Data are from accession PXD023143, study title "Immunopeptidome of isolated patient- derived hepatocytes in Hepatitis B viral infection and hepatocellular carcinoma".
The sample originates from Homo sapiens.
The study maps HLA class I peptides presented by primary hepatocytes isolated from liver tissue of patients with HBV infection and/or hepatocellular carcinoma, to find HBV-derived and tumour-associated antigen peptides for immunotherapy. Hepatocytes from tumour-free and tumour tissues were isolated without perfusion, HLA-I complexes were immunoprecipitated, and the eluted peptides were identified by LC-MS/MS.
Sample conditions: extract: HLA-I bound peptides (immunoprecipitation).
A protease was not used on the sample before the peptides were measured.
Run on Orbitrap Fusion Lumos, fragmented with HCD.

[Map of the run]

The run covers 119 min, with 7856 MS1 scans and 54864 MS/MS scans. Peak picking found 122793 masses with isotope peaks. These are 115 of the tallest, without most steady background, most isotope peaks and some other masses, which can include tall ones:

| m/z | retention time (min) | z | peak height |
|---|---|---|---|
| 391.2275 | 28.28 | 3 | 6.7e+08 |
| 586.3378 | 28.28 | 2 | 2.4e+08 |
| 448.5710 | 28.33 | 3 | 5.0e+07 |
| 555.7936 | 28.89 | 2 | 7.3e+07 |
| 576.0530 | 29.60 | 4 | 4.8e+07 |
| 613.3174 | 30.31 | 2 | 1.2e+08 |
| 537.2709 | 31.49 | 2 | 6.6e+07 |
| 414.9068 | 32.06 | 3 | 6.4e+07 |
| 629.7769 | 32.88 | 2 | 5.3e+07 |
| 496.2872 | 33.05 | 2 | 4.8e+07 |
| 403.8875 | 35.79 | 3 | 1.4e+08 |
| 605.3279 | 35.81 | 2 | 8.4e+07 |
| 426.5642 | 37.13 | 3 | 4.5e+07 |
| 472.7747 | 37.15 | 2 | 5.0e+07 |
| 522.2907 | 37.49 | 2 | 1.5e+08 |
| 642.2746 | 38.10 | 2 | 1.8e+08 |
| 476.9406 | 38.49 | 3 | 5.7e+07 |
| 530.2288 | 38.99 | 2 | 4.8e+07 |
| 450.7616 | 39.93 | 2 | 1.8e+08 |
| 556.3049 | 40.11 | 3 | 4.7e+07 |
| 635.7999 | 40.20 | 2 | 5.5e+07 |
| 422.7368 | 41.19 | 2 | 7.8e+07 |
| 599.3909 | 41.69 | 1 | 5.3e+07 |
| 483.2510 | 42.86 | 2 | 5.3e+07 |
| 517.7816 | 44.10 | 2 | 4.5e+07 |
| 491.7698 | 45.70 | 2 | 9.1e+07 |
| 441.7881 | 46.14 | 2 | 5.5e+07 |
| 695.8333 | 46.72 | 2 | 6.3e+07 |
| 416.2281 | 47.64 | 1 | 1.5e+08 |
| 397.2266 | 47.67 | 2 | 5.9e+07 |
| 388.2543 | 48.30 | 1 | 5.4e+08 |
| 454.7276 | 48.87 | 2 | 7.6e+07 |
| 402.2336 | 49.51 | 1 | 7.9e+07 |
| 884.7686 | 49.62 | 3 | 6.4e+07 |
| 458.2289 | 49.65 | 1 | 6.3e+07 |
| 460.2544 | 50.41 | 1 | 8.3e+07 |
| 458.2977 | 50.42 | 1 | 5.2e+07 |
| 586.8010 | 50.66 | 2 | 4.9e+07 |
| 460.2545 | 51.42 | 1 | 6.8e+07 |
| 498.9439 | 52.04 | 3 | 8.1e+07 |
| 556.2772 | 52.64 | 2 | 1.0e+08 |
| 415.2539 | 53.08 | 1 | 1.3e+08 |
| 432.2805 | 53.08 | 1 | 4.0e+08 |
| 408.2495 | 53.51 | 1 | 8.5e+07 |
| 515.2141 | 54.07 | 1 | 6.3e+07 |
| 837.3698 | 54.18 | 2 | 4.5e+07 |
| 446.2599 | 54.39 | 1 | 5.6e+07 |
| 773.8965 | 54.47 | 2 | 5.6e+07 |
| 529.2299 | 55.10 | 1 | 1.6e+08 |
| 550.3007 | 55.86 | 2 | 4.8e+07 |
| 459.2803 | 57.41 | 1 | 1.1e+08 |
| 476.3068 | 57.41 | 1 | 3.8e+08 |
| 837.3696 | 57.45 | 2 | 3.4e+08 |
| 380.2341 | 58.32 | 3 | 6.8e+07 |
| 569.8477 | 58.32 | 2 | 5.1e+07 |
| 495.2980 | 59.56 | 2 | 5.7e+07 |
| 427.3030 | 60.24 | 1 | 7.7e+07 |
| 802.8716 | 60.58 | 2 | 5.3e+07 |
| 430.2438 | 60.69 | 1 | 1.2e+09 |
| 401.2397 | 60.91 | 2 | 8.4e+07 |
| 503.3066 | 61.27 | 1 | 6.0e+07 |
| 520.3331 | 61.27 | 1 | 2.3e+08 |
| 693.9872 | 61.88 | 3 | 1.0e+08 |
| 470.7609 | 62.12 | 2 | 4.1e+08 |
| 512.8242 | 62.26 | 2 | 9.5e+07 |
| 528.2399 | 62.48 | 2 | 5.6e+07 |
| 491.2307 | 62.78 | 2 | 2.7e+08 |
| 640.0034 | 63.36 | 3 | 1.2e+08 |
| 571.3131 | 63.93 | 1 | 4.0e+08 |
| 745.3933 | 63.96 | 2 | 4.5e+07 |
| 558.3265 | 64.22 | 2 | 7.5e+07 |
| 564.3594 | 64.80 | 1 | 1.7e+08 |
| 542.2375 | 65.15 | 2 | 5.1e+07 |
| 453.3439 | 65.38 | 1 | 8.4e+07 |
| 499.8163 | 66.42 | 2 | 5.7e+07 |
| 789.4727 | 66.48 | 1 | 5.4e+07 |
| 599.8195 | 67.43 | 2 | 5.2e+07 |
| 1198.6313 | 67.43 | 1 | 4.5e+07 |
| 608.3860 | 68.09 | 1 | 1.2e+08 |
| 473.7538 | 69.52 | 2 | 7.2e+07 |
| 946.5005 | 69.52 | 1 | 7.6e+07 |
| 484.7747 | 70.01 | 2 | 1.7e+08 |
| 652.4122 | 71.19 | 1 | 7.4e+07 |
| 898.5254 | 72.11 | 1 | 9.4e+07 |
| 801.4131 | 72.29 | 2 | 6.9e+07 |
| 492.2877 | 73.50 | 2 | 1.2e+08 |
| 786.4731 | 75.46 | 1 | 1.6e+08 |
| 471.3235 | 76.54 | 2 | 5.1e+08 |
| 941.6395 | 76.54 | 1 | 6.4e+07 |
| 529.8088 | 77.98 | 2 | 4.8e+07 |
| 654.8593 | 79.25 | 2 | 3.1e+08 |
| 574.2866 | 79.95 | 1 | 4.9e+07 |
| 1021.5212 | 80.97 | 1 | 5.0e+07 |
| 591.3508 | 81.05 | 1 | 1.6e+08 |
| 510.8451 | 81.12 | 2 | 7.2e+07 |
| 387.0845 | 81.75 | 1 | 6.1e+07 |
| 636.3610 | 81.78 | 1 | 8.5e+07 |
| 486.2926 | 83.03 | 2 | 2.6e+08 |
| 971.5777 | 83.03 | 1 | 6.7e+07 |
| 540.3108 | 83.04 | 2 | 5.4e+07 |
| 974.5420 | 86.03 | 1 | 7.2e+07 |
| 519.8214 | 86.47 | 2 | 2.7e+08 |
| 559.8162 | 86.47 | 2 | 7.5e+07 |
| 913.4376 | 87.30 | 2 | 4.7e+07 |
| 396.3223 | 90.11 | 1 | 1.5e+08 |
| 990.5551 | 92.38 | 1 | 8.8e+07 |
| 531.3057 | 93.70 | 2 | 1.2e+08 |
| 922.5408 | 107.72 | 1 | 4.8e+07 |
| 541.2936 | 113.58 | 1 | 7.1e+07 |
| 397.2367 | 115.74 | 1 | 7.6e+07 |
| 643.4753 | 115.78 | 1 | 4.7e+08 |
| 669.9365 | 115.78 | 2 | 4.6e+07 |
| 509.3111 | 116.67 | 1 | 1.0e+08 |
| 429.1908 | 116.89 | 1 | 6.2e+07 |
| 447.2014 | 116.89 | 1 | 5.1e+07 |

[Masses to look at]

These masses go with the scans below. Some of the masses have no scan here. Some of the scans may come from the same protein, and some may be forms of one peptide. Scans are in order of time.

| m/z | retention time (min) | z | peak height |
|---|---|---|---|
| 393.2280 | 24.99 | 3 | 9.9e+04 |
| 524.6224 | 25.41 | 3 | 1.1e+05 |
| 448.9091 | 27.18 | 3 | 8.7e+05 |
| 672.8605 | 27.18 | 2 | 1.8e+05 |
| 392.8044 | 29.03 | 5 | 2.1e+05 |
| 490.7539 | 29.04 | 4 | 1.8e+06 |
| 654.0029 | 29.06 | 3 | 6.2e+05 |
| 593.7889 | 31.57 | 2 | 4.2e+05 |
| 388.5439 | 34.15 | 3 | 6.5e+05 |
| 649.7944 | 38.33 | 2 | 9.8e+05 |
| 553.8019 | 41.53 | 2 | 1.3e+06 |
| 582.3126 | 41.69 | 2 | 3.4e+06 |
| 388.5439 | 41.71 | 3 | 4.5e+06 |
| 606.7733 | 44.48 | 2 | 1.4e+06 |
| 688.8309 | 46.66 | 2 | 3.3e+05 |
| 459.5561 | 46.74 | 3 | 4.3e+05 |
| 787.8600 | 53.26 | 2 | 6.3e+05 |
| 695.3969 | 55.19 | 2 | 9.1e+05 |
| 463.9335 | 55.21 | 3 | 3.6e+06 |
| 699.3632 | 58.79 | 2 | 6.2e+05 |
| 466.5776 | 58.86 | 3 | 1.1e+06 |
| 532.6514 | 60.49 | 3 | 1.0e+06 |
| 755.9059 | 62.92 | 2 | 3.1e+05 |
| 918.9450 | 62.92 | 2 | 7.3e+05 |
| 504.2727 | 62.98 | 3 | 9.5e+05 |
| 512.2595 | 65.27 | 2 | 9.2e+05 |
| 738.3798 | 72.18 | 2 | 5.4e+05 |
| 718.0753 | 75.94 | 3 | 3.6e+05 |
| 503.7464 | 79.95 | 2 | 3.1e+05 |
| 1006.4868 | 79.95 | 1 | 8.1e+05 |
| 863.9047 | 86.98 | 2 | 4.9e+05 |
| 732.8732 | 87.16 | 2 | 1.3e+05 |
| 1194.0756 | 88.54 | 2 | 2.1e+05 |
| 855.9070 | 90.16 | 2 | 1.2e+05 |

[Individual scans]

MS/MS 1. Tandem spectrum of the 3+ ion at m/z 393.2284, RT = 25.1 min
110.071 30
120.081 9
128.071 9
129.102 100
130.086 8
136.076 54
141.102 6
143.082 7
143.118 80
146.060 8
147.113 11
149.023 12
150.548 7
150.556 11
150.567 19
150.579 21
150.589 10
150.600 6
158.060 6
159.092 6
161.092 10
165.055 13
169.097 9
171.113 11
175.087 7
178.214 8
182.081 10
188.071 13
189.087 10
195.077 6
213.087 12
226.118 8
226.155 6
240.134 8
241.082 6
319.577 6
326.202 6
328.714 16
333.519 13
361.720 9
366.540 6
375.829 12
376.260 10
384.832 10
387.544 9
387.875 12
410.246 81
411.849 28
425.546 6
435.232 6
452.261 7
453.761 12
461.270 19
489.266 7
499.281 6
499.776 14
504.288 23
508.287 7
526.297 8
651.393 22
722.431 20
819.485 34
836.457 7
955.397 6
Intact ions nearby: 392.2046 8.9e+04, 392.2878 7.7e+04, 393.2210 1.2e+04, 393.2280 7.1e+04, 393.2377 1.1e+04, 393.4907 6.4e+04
Peak assignments: 182.081 y1 +Y; 651.393 y5; 326.202 y5(2+); 722.431 y6 +A; 361.720 y6(2+); 819.485 y7 +P; 410.246 y7(2+); 453.761 y8(2+) +S; 504.288 y9(2+) +T; 171.113 b2 +GI; 143.118 a2; 226.118 int PAG; 136.076 imm Y
Call: GITSPAGKKRY
How sure: 99%
Other possibilities: none found
Protein: Phosphoenolpyruvate carboxykinase [GTP], mitochondrial (PCK2, Q16822)

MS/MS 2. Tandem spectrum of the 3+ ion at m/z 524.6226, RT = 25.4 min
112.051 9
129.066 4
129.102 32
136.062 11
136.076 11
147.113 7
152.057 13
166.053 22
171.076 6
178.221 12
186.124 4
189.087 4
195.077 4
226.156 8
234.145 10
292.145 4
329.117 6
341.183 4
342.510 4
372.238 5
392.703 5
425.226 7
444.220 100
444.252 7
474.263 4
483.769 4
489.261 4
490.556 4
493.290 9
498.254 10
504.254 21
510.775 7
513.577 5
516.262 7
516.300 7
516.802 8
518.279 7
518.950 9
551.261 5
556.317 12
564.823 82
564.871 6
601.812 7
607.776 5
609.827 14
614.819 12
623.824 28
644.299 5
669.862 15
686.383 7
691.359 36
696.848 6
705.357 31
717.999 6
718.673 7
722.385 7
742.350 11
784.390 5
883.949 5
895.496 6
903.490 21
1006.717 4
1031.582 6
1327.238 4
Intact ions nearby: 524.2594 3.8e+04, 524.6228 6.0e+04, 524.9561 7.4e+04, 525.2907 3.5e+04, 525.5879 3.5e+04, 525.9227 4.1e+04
Peak assignments: 147.113 y1 +K; 234.145 y2 +S; 903.490 y8; 1031.582 y9 +K; 516.300 y9(2+); 564.823 y10(2+) +P; 444.220 b4; 784.390 b7 +PKD; 392.703 b7(2+); 669.862 b12(2+); 129.102 y1-H2O; 518.950 prec-NH3(3+); 341.183 int DPK; 516.802 y9(2+) M+1
Call: ARTDPKDVARVESK
How sure: 90%
Other possibilities: none found
Protein: Phosphoenolpyruvate carboxykinase [GTP], mitochondrial (PCK2, Q16822)

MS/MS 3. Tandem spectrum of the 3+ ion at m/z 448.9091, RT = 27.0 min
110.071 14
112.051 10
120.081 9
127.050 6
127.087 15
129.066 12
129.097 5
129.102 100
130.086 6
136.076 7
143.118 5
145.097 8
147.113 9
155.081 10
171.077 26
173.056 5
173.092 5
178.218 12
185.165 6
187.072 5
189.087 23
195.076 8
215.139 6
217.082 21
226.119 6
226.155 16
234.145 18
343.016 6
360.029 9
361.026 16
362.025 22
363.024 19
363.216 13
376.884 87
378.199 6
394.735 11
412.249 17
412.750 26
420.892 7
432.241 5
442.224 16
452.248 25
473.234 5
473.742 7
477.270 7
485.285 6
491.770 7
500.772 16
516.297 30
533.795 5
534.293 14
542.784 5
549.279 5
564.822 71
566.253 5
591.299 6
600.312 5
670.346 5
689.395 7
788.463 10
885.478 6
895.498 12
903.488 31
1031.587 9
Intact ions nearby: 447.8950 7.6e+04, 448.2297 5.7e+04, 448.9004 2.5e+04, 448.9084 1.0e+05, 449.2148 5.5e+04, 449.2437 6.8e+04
Against scan 2, this peptide measures about 227.14 Da lighter. The peaks in common include that scan's y1, y2, y8, y9, y9(2+) and y10(2+). Shifted by that mass: that scan's b4 to 217.082 (b2 here).
Peak assignments: 147.113 y1 +K; 234.145 y2 +S; 689.395 y6; 788.463 y7 +V; 394.735 y7(2+); 903.488 y8 +D; 452.248 y8(2+); 1031.587 y9 +K; 516.297 y9(2+); 564.822 y10(2+) +P; 376.884 y10(3+); 217.082 b2 +TD; 491.770 b9(2+); 129.102 y1-H2O; 130.086 y1-NH3; 173.092 y3-H2O(2+); 885.478 y8-H2O; 591.299 b11-NH3(2+); 189.087 a2
Call: TDPKDVARVESK
How sure: 99%
Other possibilities: none found
Protein: Phosphoenolpyruvate carboxykinase [GTP], mitochondrial (PCK2, Q16822)

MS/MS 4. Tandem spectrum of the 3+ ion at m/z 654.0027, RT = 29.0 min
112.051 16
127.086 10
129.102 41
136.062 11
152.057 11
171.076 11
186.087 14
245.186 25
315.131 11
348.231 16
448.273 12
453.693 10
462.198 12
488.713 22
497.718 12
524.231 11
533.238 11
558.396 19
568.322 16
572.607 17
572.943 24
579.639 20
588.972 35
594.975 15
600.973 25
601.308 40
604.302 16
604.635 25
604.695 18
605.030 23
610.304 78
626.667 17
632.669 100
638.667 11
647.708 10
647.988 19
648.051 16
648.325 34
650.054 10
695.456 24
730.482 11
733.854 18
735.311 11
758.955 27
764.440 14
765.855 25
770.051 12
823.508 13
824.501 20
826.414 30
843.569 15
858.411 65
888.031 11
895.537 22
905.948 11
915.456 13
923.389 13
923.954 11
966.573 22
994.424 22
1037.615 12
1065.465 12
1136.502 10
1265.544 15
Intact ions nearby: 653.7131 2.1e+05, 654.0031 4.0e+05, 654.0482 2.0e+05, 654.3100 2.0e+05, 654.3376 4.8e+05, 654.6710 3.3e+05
Peak assignments: 245.186 y2 +II; 558.396 y5 +KGK; 695.456 y6 +H; 348.231 y6(2+); 824.501 y7 +E; 895.537 y8 +A; 448.273 y8(2+); 966.573 y9 +A; 1037.615 y10 +A; 735.311 b7; 923.389 b9 +ST; 462.198 b9(2+); 994.424 b10 +A; 497.718 b10(2+); 1065.465 b11 +A; 533.238 b11(2+); 1136.502 b12 +A; 1265.544 b13 +E; 765.855 b15(2+) +HK; 858.411 b17(2+) +GK; 488.713 b10-H2O(2+); 524.231 b11-H2O(2+); 905.948 b18-H2O(2+); 632.669 prec-CH4SO(3+); 648.325 prec-NH3(3+)
Call: GSAM(+15.99)RSESTAAAEHKGKII
How sure: 99%
Other possibilities: none found
Protein: Phosphoenolpyruvate carboxykinase [GTP], mitochondrial (PCK2, Q16822)

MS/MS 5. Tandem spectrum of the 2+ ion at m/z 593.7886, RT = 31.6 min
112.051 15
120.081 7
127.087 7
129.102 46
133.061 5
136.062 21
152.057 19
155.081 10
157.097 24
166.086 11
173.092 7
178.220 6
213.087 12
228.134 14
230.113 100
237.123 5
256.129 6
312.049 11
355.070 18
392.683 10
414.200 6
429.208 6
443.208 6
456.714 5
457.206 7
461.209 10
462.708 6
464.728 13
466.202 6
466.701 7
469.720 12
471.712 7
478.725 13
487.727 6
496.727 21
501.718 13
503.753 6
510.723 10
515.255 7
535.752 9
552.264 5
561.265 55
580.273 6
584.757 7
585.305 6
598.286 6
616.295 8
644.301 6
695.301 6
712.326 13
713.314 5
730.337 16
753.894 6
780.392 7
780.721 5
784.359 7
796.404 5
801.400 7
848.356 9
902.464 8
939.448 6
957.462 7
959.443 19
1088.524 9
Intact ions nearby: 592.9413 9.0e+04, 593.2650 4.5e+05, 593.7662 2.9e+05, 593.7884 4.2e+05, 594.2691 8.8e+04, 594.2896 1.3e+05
Peak assignments: 133.061 y1 +N; 230.113 y2 +P; 959.443 y10; 157.097 b2 +GV; 228.134 b3 +A; 957.462 b11; 213.087 y2-NH3; 939.448 b11-H2O; 129.102 a2; 256.129 int PGT; 414.200 int TTNP
Call: GVAPGTSATTNPN
How sure: 85%
Other possibilities: none of these 15%
Protein: Phosphoenolpyruvate carboxykinase [GTP], mitochondrial (PCK2, Q16822)

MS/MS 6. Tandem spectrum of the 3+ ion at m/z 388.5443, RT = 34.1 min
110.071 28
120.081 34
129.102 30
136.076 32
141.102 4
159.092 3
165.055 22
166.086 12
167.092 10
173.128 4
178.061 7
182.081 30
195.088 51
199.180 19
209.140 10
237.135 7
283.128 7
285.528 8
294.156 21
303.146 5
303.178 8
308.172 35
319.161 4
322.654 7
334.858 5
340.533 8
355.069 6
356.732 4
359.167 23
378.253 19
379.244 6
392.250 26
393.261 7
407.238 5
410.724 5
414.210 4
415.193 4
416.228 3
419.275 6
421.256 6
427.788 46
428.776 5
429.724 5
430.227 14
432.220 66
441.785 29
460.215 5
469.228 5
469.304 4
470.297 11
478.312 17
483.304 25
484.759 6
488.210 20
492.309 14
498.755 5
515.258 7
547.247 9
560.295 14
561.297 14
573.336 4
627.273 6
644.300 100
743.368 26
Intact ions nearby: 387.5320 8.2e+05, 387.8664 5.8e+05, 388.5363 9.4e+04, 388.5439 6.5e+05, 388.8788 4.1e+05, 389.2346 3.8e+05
Peak assignments: 432.220 y3 +QRE; 547.247 y4 +D; 644.300 y5 +P; 322.654 y5(2+); 743.368 y6 +V; 469.228 y8(2+) +GH; 421.256 b4; 414.210 y3-H2O; 415.193 y3-NH3; 627.273 y5-NH3; 199.180 a2; 393.261 a4; 294.156 int GHV; 308.172 int IGH; 407.238 int IGHV; 110.071 imm H
Call: LIGHVPDQRE
How sure: 99%
Other possibilities: none found
Protein: Phosphoenolpyruvate carboxykinase [GTP], mitochondrial (PCK2, Q16822)

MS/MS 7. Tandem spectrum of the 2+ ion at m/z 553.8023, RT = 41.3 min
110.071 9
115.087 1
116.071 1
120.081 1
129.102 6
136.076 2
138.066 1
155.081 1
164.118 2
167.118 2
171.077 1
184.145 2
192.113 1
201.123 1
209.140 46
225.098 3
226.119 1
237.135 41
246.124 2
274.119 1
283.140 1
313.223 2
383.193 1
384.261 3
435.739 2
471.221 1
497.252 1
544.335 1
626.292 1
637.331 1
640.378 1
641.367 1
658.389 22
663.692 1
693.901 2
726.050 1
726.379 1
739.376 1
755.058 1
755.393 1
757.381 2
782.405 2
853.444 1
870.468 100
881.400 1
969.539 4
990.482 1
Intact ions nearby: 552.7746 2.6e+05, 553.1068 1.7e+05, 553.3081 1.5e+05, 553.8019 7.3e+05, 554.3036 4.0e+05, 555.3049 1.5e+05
Peak assignments: 658.389 y5; 870.468 y7 +PD; 435.739 y7(2+); 969.539 y8 +V; 237.135 b2 +HV; 640.378 y5-H2O; 641.367 y5-NH3; 853.444 y7-NH3; 209.140 a2; 626.292 int PDQRE; 739.376 int PDQREI; 110.071 imm H
Call: HVPDQREII
How sure: 90%
Other possibilities: none found
Protein: Phosphoenolpyruvate carboxykinase [GTP], mitochondrial (PCK2, Q16822)

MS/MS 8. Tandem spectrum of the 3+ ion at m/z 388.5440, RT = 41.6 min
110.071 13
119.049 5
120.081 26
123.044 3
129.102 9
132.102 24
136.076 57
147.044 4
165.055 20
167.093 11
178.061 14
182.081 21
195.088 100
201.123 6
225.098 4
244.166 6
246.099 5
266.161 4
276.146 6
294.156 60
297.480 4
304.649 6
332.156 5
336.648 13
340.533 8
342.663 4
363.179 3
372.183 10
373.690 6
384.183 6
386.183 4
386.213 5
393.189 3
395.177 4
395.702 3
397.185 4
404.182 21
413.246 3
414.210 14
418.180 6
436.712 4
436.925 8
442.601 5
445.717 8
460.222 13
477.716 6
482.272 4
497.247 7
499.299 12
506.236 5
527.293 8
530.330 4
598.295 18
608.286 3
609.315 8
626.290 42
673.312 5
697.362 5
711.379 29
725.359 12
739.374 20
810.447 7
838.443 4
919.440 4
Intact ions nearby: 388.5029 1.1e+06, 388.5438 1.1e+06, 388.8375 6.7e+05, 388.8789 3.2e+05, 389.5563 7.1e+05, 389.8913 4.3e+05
Peak assignments: 132.102 y1 +I; 530.330 y4 +REI; 195.088 b2 +GH; 294.156 b3 +V; 506.236 b5 +PD; 395.702 b7(2+) +QR; 919.440 b8 +E; 460.222 b8(2+); 276.146 b3-H2O; 167.093 a2; 266.161 a3; 414.210 int QRE; 497.247 int PDQR; 527.293 int QREI; 626.290 int PDQRE; 739.374 int PDQREI; 110.071 imm H
Call: GHVPDQREII
How sure: 99%
Other possibilities: none found
Protein: Phosphoenolpyruvate carboxykinase [GTP], mitochondrial (PCK2, Q16822)

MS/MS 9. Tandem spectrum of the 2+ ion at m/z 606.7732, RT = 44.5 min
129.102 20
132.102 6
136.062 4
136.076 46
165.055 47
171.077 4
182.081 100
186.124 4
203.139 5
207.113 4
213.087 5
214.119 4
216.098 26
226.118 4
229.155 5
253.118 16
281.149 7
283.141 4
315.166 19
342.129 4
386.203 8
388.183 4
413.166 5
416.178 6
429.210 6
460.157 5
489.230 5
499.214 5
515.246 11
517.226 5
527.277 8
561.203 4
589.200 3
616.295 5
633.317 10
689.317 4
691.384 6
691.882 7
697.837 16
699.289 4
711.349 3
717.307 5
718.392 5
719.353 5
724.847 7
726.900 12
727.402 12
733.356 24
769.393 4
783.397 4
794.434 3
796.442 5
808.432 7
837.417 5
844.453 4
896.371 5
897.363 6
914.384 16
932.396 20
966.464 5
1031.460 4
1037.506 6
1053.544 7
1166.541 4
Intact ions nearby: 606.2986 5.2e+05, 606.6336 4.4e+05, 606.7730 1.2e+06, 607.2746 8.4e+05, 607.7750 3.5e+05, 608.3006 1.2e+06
Peak assignments: 182.081 y1 +Y; 281.149 y2 +V; 216.098 b2 +TN; 315.166 b3 +V; 386.203 b4 +A; 515.246 b5 +E; 616.295 b6 +T; 932.396 b10; 1031.460 b11 +V; 914.384 b10-H2O; 186.124 int NV-CO; 214.119 int NV; 136.076 imm Y
Call: TNVAETSDGGVY
How sure: 99%
Other possibilities: none found
Protein: Phosphoenolpyruvate carboxykinase [GTP], mitochondrial (PCK2, Q16822) (or a close relative)

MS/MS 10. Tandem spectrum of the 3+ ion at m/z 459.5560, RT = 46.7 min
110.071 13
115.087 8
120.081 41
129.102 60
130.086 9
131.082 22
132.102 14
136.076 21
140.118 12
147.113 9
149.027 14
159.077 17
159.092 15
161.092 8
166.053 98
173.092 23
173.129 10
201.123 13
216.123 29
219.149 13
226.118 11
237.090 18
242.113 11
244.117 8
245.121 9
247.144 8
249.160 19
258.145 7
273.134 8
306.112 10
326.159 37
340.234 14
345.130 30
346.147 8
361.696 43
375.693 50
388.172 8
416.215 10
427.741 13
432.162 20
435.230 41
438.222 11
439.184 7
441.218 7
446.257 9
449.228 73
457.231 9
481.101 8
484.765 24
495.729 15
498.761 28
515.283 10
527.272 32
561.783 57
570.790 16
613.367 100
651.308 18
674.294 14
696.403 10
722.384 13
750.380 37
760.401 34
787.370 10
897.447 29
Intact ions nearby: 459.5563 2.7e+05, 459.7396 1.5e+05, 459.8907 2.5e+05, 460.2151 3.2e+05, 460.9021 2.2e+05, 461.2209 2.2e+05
Peak assignments: 166.053 y1 +M(+15.99); 237.090 y2 +A; 457.231 b3 +NWR; 651.308 b5 +HG; 326.159 b5(2+); 750.380 b6 +V; 375.693 b6(2+); 897.447 b7 +F; 449.228 b7(2+); 498.761 b8(2+) +V; 527.272 b9(2+) +G; 570.790 b10(2+) +S; 173.092 y2-CH4SO; 306.112 y3-H2O; 416.215 y5-CH4SO; 561.783 b10-H2O(2+); 273.134 a2; 722.384 a6; 438.222 prec-CH4SO(3+); 131.082 int SA-CO; 159.077 int SA; 219.149 int VF-CO; 247.144 int VF; 110.071 imm H; 120.081 imm F; 159.092 imm W
Call: NWRHGVFVGSAM(+15.99)
How sure: 99%
Other possibilities: none found
Protein: Phosphoenolpyruvate carboxykinase [GTP], mitochondrial (PCK2, Q16822)

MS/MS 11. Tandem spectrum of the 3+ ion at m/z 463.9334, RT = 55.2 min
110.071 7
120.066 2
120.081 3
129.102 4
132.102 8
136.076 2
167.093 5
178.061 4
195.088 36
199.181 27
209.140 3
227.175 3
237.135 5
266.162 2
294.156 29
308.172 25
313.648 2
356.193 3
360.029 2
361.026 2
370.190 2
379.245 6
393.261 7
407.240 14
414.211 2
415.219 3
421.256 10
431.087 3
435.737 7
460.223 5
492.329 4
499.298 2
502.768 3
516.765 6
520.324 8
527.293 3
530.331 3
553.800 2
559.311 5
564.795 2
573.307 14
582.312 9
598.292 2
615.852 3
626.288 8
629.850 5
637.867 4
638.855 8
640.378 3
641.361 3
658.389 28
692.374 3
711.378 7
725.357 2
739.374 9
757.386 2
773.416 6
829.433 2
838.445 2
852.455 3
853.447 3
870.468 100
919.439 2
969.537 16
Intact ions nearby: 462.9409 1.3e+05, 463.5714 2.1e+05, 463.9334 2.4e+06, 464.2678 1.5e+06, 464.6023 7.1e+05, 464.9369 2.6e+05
Relative to scan 6, this peptide measures about 226.17 Da heavier. Shared peaks include scan 6's b4. Moved by the same mass, divided by the ion's charge: scan 6's y3 to 658.389 (y5 here), y4 to 773.416 (y6 here), y5 to 870.468 (y7 here), y5(2+) to 435.737 (y7(2+) here), y6 to 969.537 (y8 here).
Peak assignments: 132.102 y1 +I; 530.331 y4 +REI; 658.389 y5 +Q; 773.416 y6 +D; 870.468 y7 +P; 435.737 y7(2+); 969.537 y8 +V; 553.800 y9(2+) +H; 582.312 y10(2+) +G; 638.855 y11(2+) +I; 227.175 b2 +LI; 421.256 b4 +GH; 520.324 b5 +V; 573.307 b10(2+); 629.850 b11(2+) +I; 640.378 y5-H2O; 641.361 y5-NH3; 852.455 y7-H2O; 853.447 y7-NH3; 564.795 b10-NH3(2+); 199.181 a2; 393.261 a4; 492.329 a5; 167.093 int GH-CO; 195.088 int GH; 209.140 int HV-CO; 237.135 int HV; 294.156 int GHV; 308.172 int IGH; 407.240 int IGHV; 414.211 int QRE; 527.293 int QREI; 626.288 int PDQRE; 739.374 int PDQREI; 110.071 imm H
Call: LIGHVPDQREII
How sure: 99%
Other possibilities: none found
Protein: Phosphoenolpyruvate carboxykinase [GTP], mitochondrial (PCK2, Q16822)

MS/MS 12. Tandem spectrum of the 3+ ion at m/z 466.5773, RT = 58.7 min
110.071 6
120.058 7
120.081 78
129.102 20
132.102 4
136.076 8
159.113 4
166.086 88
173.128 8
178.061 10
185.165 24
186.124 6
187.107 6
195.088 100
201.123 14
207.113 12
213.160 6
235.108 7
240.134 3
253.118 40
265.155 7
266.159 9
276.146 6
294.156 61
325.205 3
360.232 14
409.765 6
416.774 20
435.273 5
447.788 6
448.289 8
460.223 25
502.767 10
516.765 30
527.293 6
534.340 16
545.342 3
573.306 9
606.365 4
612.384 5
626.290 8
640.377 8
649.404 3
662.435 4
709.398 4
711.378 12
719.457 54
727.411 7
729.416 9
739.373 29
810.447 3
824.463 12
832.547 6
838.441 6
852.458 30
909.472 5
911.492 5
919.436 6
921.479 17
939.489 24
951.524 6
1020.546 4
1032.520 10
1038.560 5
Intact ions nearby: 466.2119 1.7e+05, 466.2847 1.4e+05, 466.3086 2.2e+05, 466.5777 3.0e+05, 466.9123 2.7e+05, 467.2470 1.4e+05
Relative to scan 8, this peptide measures about 234.10 Da heavier. The peaks in common include scan 8's b2, b3, b8 and b8(2+).
Peak assignments: 166.086 y1 +F; 253.118 y2 +S; 195.088 b2 +GH; 294.156 b3 +V; 919.436 b8; 460.223 b8(2+); 1032.520 b9 +I; 516.765 b9(2+); 573.306 b10(2+) +I; 235.108 y2-H2O; 276.146 b3-H2O; 266.159 a3; 173.128 int IS-CO; 201.123 int IS; 527.293 int QREI; 626.290 int PDQRE; 739.373 int PDQREI; 110.071 imm H; 120.081 imm F
Call: GHVPDQREIISF
How sure: 99%
Other possibilities: none found
Protein: Phosphoenolpyruvate carboxykinase [GTP], mitochondrial (PCK2, Q16822)
Probable co-eluting peptide: VLGKVFRL, charge 2, m/z 466.31; its peaks: 132.102 y1; 213.160 b2; 435.273 y3; 534.340 y4; 662.435 y5; 719.457 y6

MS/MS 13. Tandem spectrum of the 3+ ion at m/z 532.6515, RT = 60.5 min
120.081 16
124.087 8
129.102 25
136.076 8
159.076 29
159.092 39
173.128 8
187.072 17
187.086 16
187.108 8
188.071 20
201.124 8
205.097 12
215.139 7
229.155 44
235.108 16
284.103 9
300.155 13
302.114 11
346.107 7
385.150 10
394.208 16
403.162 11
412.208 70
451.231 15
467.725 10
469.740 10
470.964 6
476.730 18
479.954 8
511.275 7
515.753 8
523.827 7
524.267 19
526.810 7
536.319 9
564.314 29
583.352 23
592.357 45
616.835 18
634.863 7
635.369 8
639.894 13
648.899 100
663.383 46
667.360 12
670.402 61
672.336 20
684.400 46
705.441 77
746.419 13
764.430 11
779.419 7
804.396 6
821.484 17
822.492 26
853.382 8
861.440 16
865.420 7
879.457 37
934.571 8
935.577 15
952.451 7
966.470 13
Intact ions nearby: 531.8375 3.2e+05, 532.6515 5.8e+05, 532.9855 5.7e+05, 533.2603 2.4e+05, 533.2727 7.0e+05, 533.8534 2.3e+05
Peak assignments: 229.155 y2 +PL; 592.357 y11(2+); 648.899 y12(2+) +I; 705.441 y13(2+) +I; 187.072 b2 +DA; 300.155 b3 +I; 634.863 b12(2+); 684.400 b13(2+) +V; 159.076 a2; 120.081 imm F; 635.369 b12(2+) M+1
Call: DAIIFGGRRPKGVPL
How sure: 90%
Other possibilities: none found
Protein: Phosphoenolpyruvate carboxykinase [GTP], mitochondrial (PCK2, Q16822)

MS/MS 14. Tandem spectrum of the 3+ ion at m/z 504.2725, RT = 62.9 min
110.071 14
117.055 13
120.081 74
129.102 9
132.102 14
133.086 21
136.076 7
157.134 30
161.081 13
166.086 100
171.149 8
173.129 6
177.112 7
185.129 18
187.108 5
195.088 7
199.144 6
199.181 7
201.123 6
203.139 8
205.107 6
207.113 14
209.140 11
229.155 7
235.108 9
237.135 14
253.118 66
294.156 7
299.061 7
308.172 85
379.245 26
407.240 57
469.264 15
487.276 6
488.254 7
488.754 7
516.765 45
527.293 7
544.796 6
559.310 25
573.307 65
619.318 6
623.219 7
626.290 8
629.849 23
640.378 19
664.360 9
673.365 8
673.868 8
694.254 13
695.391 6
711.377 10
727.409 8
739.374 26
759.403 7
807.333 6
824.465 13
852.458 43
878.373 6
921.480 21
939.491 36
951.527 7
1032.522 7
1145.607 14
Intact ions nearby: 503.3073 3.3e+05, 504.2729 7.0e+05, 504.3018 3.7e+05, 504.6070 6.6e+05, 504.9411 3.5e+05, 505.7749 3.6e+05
Relative to scan 12, the neutral mass is about 113.09 Da heavier. Recurring here: scan 12's y1 and y2. Shifted by that mass, divided by the ion's charge: scan 12's b2 to 308.172 (b3 here), b3 to 407.240 (b4 here), b8 to 1032.522 (b9 here), b8(2+) to 516.765 (b9(2+) here), b9 to 1145.607 (b10 here).
Peak assignments: 166.086 y1 +F; 253.118 y2 +S; 308.172 b3 +IGH; 407.240 b4 +V; 619.318 b6 +PD; 1032.522 b9 +QRE; 516.765 b9(2+); 1145.607 b10 +I; 573.307 b10(2+); 629.849 b11(2+) +I; 673.365 b12(2+) +S; 235.108 y2-H2O; 664.360 b12-H2O(2+); 379.245 a4; 173.129 int IS-CO; 195.088 int GH; 201.123 int IS; 209.140 int HV-CO; 237.135 int HV; 294.156 int GHV; 527.293 int QREI; 626.290 int PDQRE; 739.374 int PDQREI; 110.071 imm H; 120.081 imm F; 673.868 b12(2+) M+1
Call: IGHVPDQREIISF
How sure: 99%
Other possibilities: none found
Protein: Phosphoenolpyruvate carboxykinase [GTP], mitochondrial (PCK2, Q16822)

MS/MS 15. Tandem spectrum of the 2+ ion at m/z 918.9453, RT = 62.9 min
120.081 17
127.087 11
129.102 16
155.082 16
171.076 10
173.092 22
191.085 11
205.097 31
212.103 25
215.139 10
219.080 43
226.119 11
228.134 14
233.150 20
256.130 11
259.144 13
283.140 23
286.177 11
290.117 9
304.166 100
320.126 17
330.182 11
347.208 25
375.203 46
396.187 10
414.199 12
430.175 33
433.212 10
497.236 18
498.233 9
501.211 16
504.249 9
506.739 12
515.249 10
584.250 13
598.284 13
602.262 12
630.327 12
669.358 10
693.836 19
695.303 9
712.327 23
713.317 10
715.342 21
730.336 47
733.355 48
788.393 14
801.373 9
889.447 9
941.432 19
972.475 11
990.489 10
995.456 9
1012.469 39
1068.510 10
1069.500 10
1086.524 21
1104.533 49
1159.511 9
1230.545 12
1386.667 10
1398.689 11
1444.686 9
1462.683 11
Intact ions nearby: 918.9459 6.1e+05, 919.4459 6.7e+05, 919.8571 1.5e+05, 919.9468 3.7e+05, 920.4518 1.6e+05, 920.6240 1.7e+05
Peak assignments: 233.150 y2 +TI; 733.355 y7; 1462.683 y15; 205.097 b2 +FG; 304.166 b3 +V; 375.203 b4 +A; 630.327 b7 +PGT; 788.393 b9 +SA; 889.447 b10 +T; 990.489 b11 +T; 1104.533 b12 +N; 1386.667 b15 +PNA; 215.139 y2-H2O; 286.177 y3-H2O; 433.212 y4-H2O; 504.249 y5-H2O; 669.358 y7-CH4SO; 715.342 y7-H2O; 1398.689 y15-CH4SO; 1444.686 y15-H2O; 972.475 b11-H2O; 1086.524 b12-H2O; 347.208 a4; 127.087 int PG-CO; 155.082 int PG; 173.092 int AT; 191.085 int AM(+15.99)-CO; 212.103 int NP; 219.080 int AM(+15.99); 226.119 int APG; 228.134 int GVA; 256.130 int PGT; 283.140 int PNA; 290.117 int AM(+15.99)A; 320.126 int M(+15.99)AT; 414.199 int TTNP; 430.175 int PNAM(+15.99); 501.211 int PNAM(+15.99)A; 515.249 int PGTSAT; 602.262 int PNAM(+15.99)AT; 120.081 imm F
Call: FGVAPGTSATTNPNAM(+15.99)ATI
How sure: 99%
Other possibilities: none found
Protein: Phosphoenolpyruvate carboxykinase [GTP], mitochondrial (PCK2, Q16822)

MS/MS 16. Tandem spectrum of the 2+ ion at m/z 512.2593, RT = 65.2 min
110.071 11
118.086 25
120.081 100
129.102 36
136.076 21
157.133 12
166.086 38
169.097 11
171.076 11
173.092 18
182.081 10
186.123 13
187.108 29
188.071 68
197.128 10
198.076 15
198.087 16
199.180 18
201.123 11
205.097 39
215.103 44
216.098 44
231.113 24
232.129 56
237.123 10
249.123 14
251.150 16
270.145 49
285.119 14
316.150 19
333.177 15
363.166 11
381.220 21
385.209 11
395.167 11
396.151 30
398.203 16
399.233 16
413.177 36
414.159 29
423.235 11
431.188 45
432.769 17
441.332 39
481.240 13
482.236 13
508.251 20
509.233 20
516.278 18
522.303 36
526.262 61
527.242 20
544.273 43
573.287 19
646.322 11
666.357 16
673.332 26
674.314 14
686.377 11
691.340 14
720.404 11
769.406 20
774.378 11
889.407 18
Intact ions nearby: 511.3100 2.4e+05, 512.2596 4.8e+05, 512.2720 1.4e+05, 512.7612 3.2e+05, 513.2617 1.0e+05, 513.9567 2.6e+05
Peak assignments: 118.086 y1 +V; 232.129 y2 +N; 333.177 y3 +T; 216.098 b2 +QS; 431.188 b4 +NT; 544.273 b5 +I; 691.340 b6 +F; 215.103 y2-NH3; 316.150 y3-NH3; 198.087 b2-H2O; 413.177 b4-H2O; 414.159 b4-NH3; 526.262 b5-H2O; 527.242 b5-NH3; 673.332 b6-H2O; 674.314 b6-NH3; 774.378 b7-H2O; 889.407 b8-NH3; 516.278 a5; 231.113 int FT-H2O; 249.123 int FT; 363.166 int FTN; 120.081 imm F
Call: QSNTIFTNV
How sure: 99%
Other possibilities: none found
Protein: Phosphoenolpyruvate carboxykinase [GTP], mitochondrial (PCK2, Q16822)

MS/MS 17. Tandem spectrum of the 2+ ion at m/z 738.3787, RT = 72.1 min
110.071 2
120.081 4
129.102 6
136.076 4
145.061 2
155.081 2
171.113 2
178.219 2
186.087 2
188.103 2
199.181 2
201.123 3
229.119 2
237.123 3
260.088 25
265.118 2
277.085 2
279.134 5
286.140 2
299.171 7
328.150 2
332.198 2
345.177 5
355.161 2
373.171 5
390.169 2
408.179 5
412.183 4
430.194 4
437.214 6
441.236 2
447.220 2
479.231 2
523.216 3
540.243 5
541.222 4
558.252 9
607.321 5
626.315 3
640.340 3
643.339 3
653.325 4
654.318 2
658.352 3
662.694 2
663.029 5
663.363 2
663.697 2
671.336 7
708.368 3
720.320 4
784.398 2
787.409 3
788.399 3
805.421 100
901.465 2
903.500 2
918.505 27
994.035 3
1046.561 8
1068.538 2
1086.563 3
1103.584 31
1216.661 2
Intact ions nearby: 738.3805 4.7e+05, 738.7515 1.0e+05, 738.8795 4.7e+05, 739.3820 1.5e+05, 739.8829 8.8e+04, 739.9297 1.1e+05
Peak assignments: 437.214 y3 +RDF; 607.321 y5 +GI; 708.368 y6 +T; 805.421 y7 +P; 918.505 y8 +L; 1046.561 y9 +Q; 1103.584 y10 +G; 1216.661 y11 +L; 145.061 b2 +SG; 260.088 b3 +D; 373.171 b4 +L; 430.194 b5 +G; 558.252 b6 +Q; 671.336 b7 +L; 787.409 y7-H2O; 788.399 y7-NH3; 1086.563 y10-NH3; 355.161 b4-H2O; 412.183 b5-H2O; 540.243 b6-H2O; 541.222 b6-NH3; 653.325 b7-H2O; 345.177 a4; 643.339 a7; 171.113 int LG; 186.087 int GQ; 201.123 int DL-CO; 229.119 int DL; 286.140 int GDL; 299.171 int LGQ; 640.340 int PTGIRD; 120.081 imm F
Call: SGDLGQLPTGIRDF
How sure: 99%
Other possibilities: none found
Protein: Phosphoenolpyruvate carboxykinase [GTP], mitochondrial (PCK2, Q16822)

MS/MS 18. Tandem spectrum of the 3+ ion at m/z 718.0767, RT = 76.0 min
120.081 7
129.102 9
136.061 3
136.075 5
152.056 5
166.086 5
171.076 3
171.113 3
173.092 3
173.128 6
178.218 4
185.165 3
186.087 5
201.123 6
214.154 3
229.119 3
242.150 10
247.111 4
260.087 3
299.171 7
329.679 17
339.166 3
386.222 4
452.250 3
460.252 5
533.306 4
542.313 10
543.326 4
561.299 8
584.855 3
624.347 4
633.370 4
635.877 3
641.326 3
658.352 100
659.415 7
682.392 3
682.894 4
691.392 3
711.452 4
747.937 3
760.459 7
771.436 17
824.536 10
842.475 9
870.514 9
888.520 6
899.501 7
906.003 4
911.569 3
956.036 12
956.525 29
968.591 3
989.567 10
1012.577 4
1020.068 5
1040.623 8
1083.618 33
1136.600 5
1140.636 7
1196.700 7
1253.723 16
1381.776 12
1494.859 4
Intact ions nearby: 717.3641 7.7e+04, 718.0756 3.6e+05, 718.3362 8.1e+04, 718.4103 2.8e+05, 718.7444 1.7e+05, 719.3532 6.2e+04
Peak assignments: 460.252 y4; 561.299 y5 +T; 658.352 y6 +P; 329.679 y6(2+); 771.436 y7 +L; 386.222 y7(2+); 899.501 y8 +Q; 956.525 y9 +G; 956.036 y18(2+); 1020.068 y19(2+) +Q; 242.150 b2 +IQ; 711.452 b6; 824.536 b7 +L; 911.569 b8 +S; 968.591 b9 +G; 1083.618 b10 +D; 542.313 b10(2+); 1196.700 b11 +L; 1253.723 b12 +G; 1381.776 b13 +Q; 691.392 b13(2+); 1494.859 b14 +L; 747.937 b14(2+); 641.326 y6-NH3; 533.306 b10-H2O(2+); 682.392 b13-H2O(2+); 214.154 a2; 171.113 int LG; 173.128 int LS-CO; 186.087 int GQ; 201.123 int LS; 229.119 int DL; 260.087 int SGD; 299.171 int LGQ; 682.894 b13-H2O(2+) M+1
Call: IQTLRVLSGDLGQLPTGIRD
How sure: 99%
Other possibilities: none found
Protein: Phosphoenolpyruvate carboxykinase [GTP], mitochondrial (PCK2, Q16822)

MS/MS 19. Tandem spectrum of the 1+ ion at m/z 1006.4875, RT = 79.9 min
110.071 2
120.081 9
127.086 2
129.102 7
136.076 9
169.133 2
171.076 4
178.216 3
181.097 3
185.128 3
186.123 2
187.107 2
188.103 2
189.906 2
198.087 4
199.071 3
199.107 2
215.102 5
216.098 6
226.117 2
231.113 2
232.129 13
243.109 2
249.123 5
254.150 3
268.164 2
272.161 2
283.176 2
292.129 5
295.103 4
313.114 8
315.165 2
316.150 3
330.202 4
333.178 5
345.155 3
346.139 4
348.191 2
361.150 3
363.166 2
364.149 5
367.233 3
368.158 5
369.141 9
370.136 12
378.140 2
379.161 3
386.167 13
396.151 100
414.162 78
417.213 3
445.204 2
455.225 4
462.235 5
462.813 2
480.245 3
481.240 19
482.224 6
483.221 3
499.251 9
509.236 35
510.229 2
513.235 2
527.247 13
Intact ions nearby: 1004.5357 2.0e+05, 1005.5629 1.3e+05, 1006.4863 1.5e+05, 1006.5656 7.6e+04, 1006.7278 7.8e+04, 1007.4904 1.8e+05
Compared with scan 16, this peptide measures about 17.02 Da lighter. Shared peaks include that scan's y2 and y3. Shifted by that mass: scan 16's b2 to 199.071, b4 to 414.162, b5 to 527.247.
Peak assignments: 232.129 y2 +NV; 333.178 y3 +T; 480.245 y4 +F; 199.071 b2 +(-17.03)-QS; 313.114 b3 +N; 414.162 b4 +T; 527.247 b5 +I; 315.165 y3-H2O; 462.235 y4-H2O; 396.151 b4-H2O; 509.236 b5-H2O; 171.076 a2; 386.167 a4; 499.251 a5; 188.103 int NT-CO; 198.087 int NT-H2O; 216.098 int NT; 231.113 int FT-H2O; 249.123 int FT; 345.155 int FTN-H2O; 363.166 int FTN; 120.081 imm F
Call: (-17.03)-QSNTIFTNV
How sure: 99%
Other possibilities: none found
Protein: Phosphoenolpyruvate carboxykinase [GTP], mitochondrial (PCK2, Q16822)

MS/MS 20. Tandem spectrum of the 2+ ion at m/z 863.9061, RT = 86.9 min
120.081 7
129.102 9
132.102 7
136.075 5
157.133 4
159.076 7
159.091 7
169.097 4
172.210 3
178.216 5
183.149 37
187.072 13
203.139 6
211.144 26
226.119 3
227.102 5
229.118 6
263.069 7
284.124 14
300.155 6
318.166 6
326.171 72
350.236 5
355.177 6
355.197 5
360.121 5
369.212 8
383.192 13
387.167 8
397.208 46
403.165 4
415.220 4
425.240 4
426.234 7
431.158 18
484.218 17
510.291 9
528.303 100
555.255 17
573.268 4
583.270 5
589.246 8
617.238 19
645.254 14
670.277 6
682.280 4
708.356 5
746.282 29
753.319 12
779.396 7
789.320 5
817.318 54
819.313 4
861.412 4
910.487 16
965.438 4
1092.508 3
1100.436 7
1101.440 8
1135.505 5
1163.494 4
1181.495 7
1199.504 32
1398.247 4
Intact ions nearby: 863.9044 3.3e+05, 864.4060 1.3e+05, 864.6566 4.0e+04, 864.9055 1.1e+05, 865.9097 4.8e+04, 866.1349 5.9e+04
Peak assignments: 132.102 y1 +I; 203.139 y2 +A; 318.166 y3 +D; 528.303 y5 +PI; 910.487 y9; 263.069 b2 +M(+15.99)D; 360.121 b3 +P; 431.158 b4 +A; 617.238 b5 +W; 746.282 b6 +E; 817.318 b7 +A; 1100.436 b10 +PEG; 1199.504 b11 +V; 300.155 y3-H2O; 510.291 y5-H2O; 682.280 b6-CH4SO; 753.319 b7-CH4SO; 1135.505 b11-CH4SO; 1181.495 b11-H2O; 403.165 a4; 589.246 a5; 789.320 a7; 159.076 int EG-CO; 169.097 int PA; 183.149 int PI-CO; 187.072 int EG; 211.144 int PI; 227.102 int PE; 229.118 int ID; 284.124 int DPA; 326.171 int PID; 355.177 int PAW; 383.192 int PEGV; 387.167 int AWE; 397.208 int PIDA; 425.240 int VPID; 484.218 int PAWE; 555.255 int PAWEA; 159.091 imm W; 1101.440 b10 M+1
Call: M(+15.99)DPAWEAPEGVPIDAI
How sure: 99%
Other possibilities: none found
Protein: Phosphoenolpyruvate carboxykinase [GTP], mitochondrial (PCK2, Q16822)

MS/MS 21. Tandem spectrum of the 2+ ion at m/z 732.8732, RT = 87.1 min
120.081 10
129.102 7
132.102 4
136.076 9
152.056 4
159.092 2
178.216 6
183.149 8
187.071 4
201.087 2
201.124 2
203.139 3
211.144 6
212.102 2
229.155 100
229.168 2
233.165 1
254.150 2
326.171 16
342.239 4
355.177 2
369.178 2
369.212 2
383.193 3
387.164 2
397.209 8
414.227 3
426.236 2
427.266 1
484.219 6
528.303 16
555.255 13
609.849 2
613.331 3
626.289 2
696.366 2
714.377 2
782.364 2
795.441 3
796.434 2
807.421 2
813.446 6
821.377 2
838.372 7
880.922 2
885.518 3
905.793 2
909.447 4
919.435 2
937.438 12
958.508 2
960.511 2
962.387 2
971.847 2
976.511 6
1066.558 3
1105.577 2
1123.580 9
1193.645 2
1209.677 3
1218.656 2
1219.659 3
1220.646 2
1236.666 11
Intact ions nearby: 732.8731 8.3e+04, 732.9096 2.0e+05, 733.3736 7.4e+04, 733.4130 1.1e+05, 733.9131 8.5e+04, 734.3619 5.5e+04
Against scan 20, this peptide measures about 262.07 Da lighter. The peaks in common include scan 20's y1, y2 and y5. Shifted by that mass: scan 20's b5 to 355.177 (b3 here), b6 to 484.219 (b4 here), b7 to 555.255 (b5 here), b10 to 838.372 (b8 here), b11 to 937.438 (b9 here).
Peak assignments: 132.102 y1 +I; 203.139 y2 +A; 528.303 y5 +PID; 355.177 b3 +PAW; 484.219 b4 +E; 555.255 b5 +A; 838.372 b8 +PEG; 937.438 b9 +V; 919.435 b9-H2O; 909.447 a9; 254.150 int GVP; 326.171 int PID; 383.193 int PEGV; 387.164 int AWE; 397.209 int PIDA; 159.092 imm W
Call: PAWEAPEGVPIDAI
How sure: 99%
Other possibilities: none found
Protein: Phosphoenolpyruvate carboxykinase [GTP], mitochondrial (PCK2, Q16822)

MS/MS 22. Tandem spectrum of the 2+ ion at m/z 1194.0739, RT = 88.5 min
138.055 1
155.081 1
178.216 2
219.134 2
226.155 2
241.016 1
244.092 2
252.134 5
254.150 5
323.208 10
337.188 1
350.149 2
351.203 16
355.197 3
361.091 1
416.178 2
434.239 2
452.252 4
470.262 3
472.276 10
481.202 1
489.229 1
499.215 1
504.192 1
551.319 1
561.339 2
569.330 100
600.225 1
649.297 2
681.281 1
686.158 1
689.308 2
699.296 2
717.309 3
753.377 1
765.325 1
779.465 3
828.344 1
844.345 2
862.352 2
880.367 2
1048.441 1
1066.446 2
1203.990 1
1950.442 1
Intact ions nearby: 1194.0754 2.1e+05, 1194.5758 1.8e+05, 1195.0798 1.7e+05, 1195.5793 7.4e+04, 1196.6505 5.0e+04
Peak assignments: 219.134 y2 +TV; 472.276 y5 +PGV; 569.330 y6 +P; 779.465 y8 +PL; 504.192 b5; 717.309 b8 +GGV; 880.367 b9 +Y; 1066.446 b10 +W; 551.319 y6-H2O; 600.225 b7-H2O; 699.296 b8-H2O; 862.352 b9-H2O; 1048.441 b10-H2O; 689.308 a8; 155.081 int PG; 244.092 int DQ; 252.134 int PPG; 254.150 int PGV; 350.149 int YW; 351.203 int PPGV; 355.197 int PGVT; 452.252 int PPGVT; 561.339 int PLPPGV
Call: AETSDGGVYWEGIDQPLPPGVTV
How sure: 90%
Other possibilities: none found
Protein: Phosphoenolpyruvate carboxykinase [GTP], mitochondrial (PCK2, Q16822)

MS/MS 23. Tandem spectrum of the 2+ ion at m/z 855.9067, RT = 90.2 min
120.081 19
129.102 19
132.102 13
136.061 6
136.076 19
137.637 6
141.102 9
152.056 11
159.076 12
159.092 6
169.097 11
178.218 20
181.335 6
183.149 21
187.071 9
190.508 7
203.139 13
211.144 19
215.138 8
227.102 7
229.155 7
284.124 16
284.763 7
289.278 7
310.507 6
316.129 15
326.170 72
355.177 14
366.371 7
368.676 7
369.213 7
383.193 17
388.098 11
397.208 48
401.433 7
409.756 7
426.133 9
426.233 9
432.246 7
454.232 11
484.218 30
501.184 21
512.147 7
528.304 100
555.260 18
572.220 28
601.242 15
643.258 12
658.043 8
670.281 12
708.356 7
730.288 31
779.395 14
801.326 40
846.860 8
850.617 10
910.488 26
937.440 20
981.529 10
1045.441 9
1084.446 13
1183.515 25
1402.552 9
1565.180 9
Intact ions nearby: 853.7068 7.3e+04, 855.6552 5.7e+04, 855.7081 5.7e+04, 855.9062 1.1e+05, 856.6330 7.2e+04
Relative to scan 20, this peptide measures about 16.00 Da lighter. Recurring here: that scan's y1, y2, y5 and y9. Shifted by that mass: scan 20's b5 to 601.242, b6 to 730.288, b7 to 801.326, b10 to 1084.446, b11 to 1183.515.
Peak assignments: 132.102 y1 +I; 203.139 y2 +A; 528.304 y5 +PID; 910.488 y9; 981.529 y10 +A; 601.242 b5; 730.288 b6 +E; 801.326 b7 +A; 1084.446 b10 +PEG; 1183.515 b11 +V; 316.129 a3; 284.124 int DPA; 326.170 int PID; 355.177 int PAW; 383.193 int PEGV; 397.208 int PIDA; 484.218 int PAWE; 555.260 int PAWEA; 159.092 imm W
Call: MDPAWEAPEGVPIDAI
How sure: 90%
Other possibilities: none found
Protein: Phosphoenolpyruvate carboxykinase [GTP], mitochondrial (PCK2, Q16822)

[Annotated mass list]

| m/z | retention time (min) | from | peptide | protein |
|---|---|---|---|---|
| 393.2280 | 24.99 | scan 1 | GITSPAGKKRY | PCK2 |
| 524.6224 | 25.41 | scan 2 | ARTDPKDVARVESK | PCK2 |
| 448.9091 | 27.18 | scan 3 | TDPKDVARVESK | PCK2 |
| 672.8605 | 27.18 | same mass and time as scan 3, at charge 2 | TDPKDVARVESK | PCK2 |
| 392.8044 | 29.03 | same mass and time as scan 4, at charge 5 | GSAM(+15.99)RSESTAAAEHKGKII | PCK2 |
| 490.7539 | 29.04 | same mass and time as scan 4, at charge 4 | GSAM(+15.99)RSESTAAAEHKGKII | PCK2 |
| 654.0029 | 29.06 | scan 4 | GSAM(+15.99)RSESTAAAEHKGKII | PCK2 |
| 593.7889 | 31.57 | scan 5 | GVAPGTSATTNPN | PCK2 |
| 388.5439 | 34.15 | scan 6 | LIGHVPDQRE | PCK2 |
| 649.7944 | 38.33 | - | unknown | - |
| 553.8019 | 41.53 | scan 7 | HVPDQREII | PCK2 |
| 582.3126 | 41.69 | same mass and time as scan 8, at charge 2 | GHVPDQREII | PCK2 |
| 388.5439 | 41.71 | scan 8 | GHVPDQREII | PCK2 |
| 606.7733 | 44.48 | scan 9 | TNVAETSDGGVY | PCK2 (or a close relative) |
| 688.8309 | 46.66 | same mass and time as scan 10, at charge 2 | NWRHGVFVGSAM(+15.99) | PCK2 |
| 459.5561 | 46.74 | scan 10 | NWRHGVFVGSAM(+15.99) | PCK2 |
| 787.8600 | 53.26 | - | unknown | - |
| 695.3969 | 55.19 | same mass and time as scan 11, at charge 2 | LIGHVPDQREII | PCK2 |
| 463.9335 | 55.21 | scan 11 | LIGHVPDQREII | PCK2 |
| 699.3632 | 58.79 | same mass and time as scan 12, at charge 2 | GHVPDQREIISF | PCK2 |
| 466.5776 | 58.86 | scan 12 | GHVPDQREIISF | PCK2 |
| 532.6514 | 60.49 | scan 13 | DAIIFGGRRPKGVPL | PCK2 |
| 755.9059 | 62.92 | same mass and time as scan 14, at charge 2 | IGHVPDQREIISF | PCK2 |
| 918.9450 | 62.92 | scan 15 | FGVAPGTSATTNPNAM(+15.99)ATI | PCK2 |
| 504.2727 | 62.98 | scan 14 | IGHVPDQREIISF | PCK2 |
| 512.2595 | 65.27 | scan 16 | QSNTIFTNV | PCK2 |
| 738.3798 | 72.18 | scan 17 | SGDLGQLPTGIRDF | PCK2 |
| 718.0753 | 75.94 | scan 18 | IQTLRVLSGDLGQLPTGIRD | PCK2 |
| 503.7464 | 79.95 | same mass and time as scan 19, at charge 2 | (-17.03)-QSNTIFTNV | PCK2 |
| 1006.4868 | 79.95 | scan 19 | (-17.03)-QSNTIFTNV | PCK2 |
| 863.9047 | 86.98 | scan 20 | M(+15.99)DPAWEAPEGVPIDAI | PCK2 |
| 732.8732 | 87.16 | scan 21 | PAWEAPEGVPIDAI | PCK2 |
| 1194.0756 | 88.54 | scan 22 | AETSDGGVYWEGIDQPLPPGVTV | PCK2 |
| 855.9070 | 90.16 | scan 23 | MDPAWEAPEGVPIDAI | PCK2 |

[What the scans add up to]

- Scans 1, 2, 3, 4, 5, 6, 7, 8, 9, 10, 11, 12, 13, 14, 15, 16, 17, 18, 19, 20, 21, 22 and 23: 21 peptides of Phosphoenolpyruvate carboxykinase [GTP], mitochondrial (PCK2, Q16822). These scans cover residues 27-47, 95-108, 236-249, 287-297, 351-401, 434-461 and 467-493 of its 640 residues. 1 of the peptides could also come from a close relative.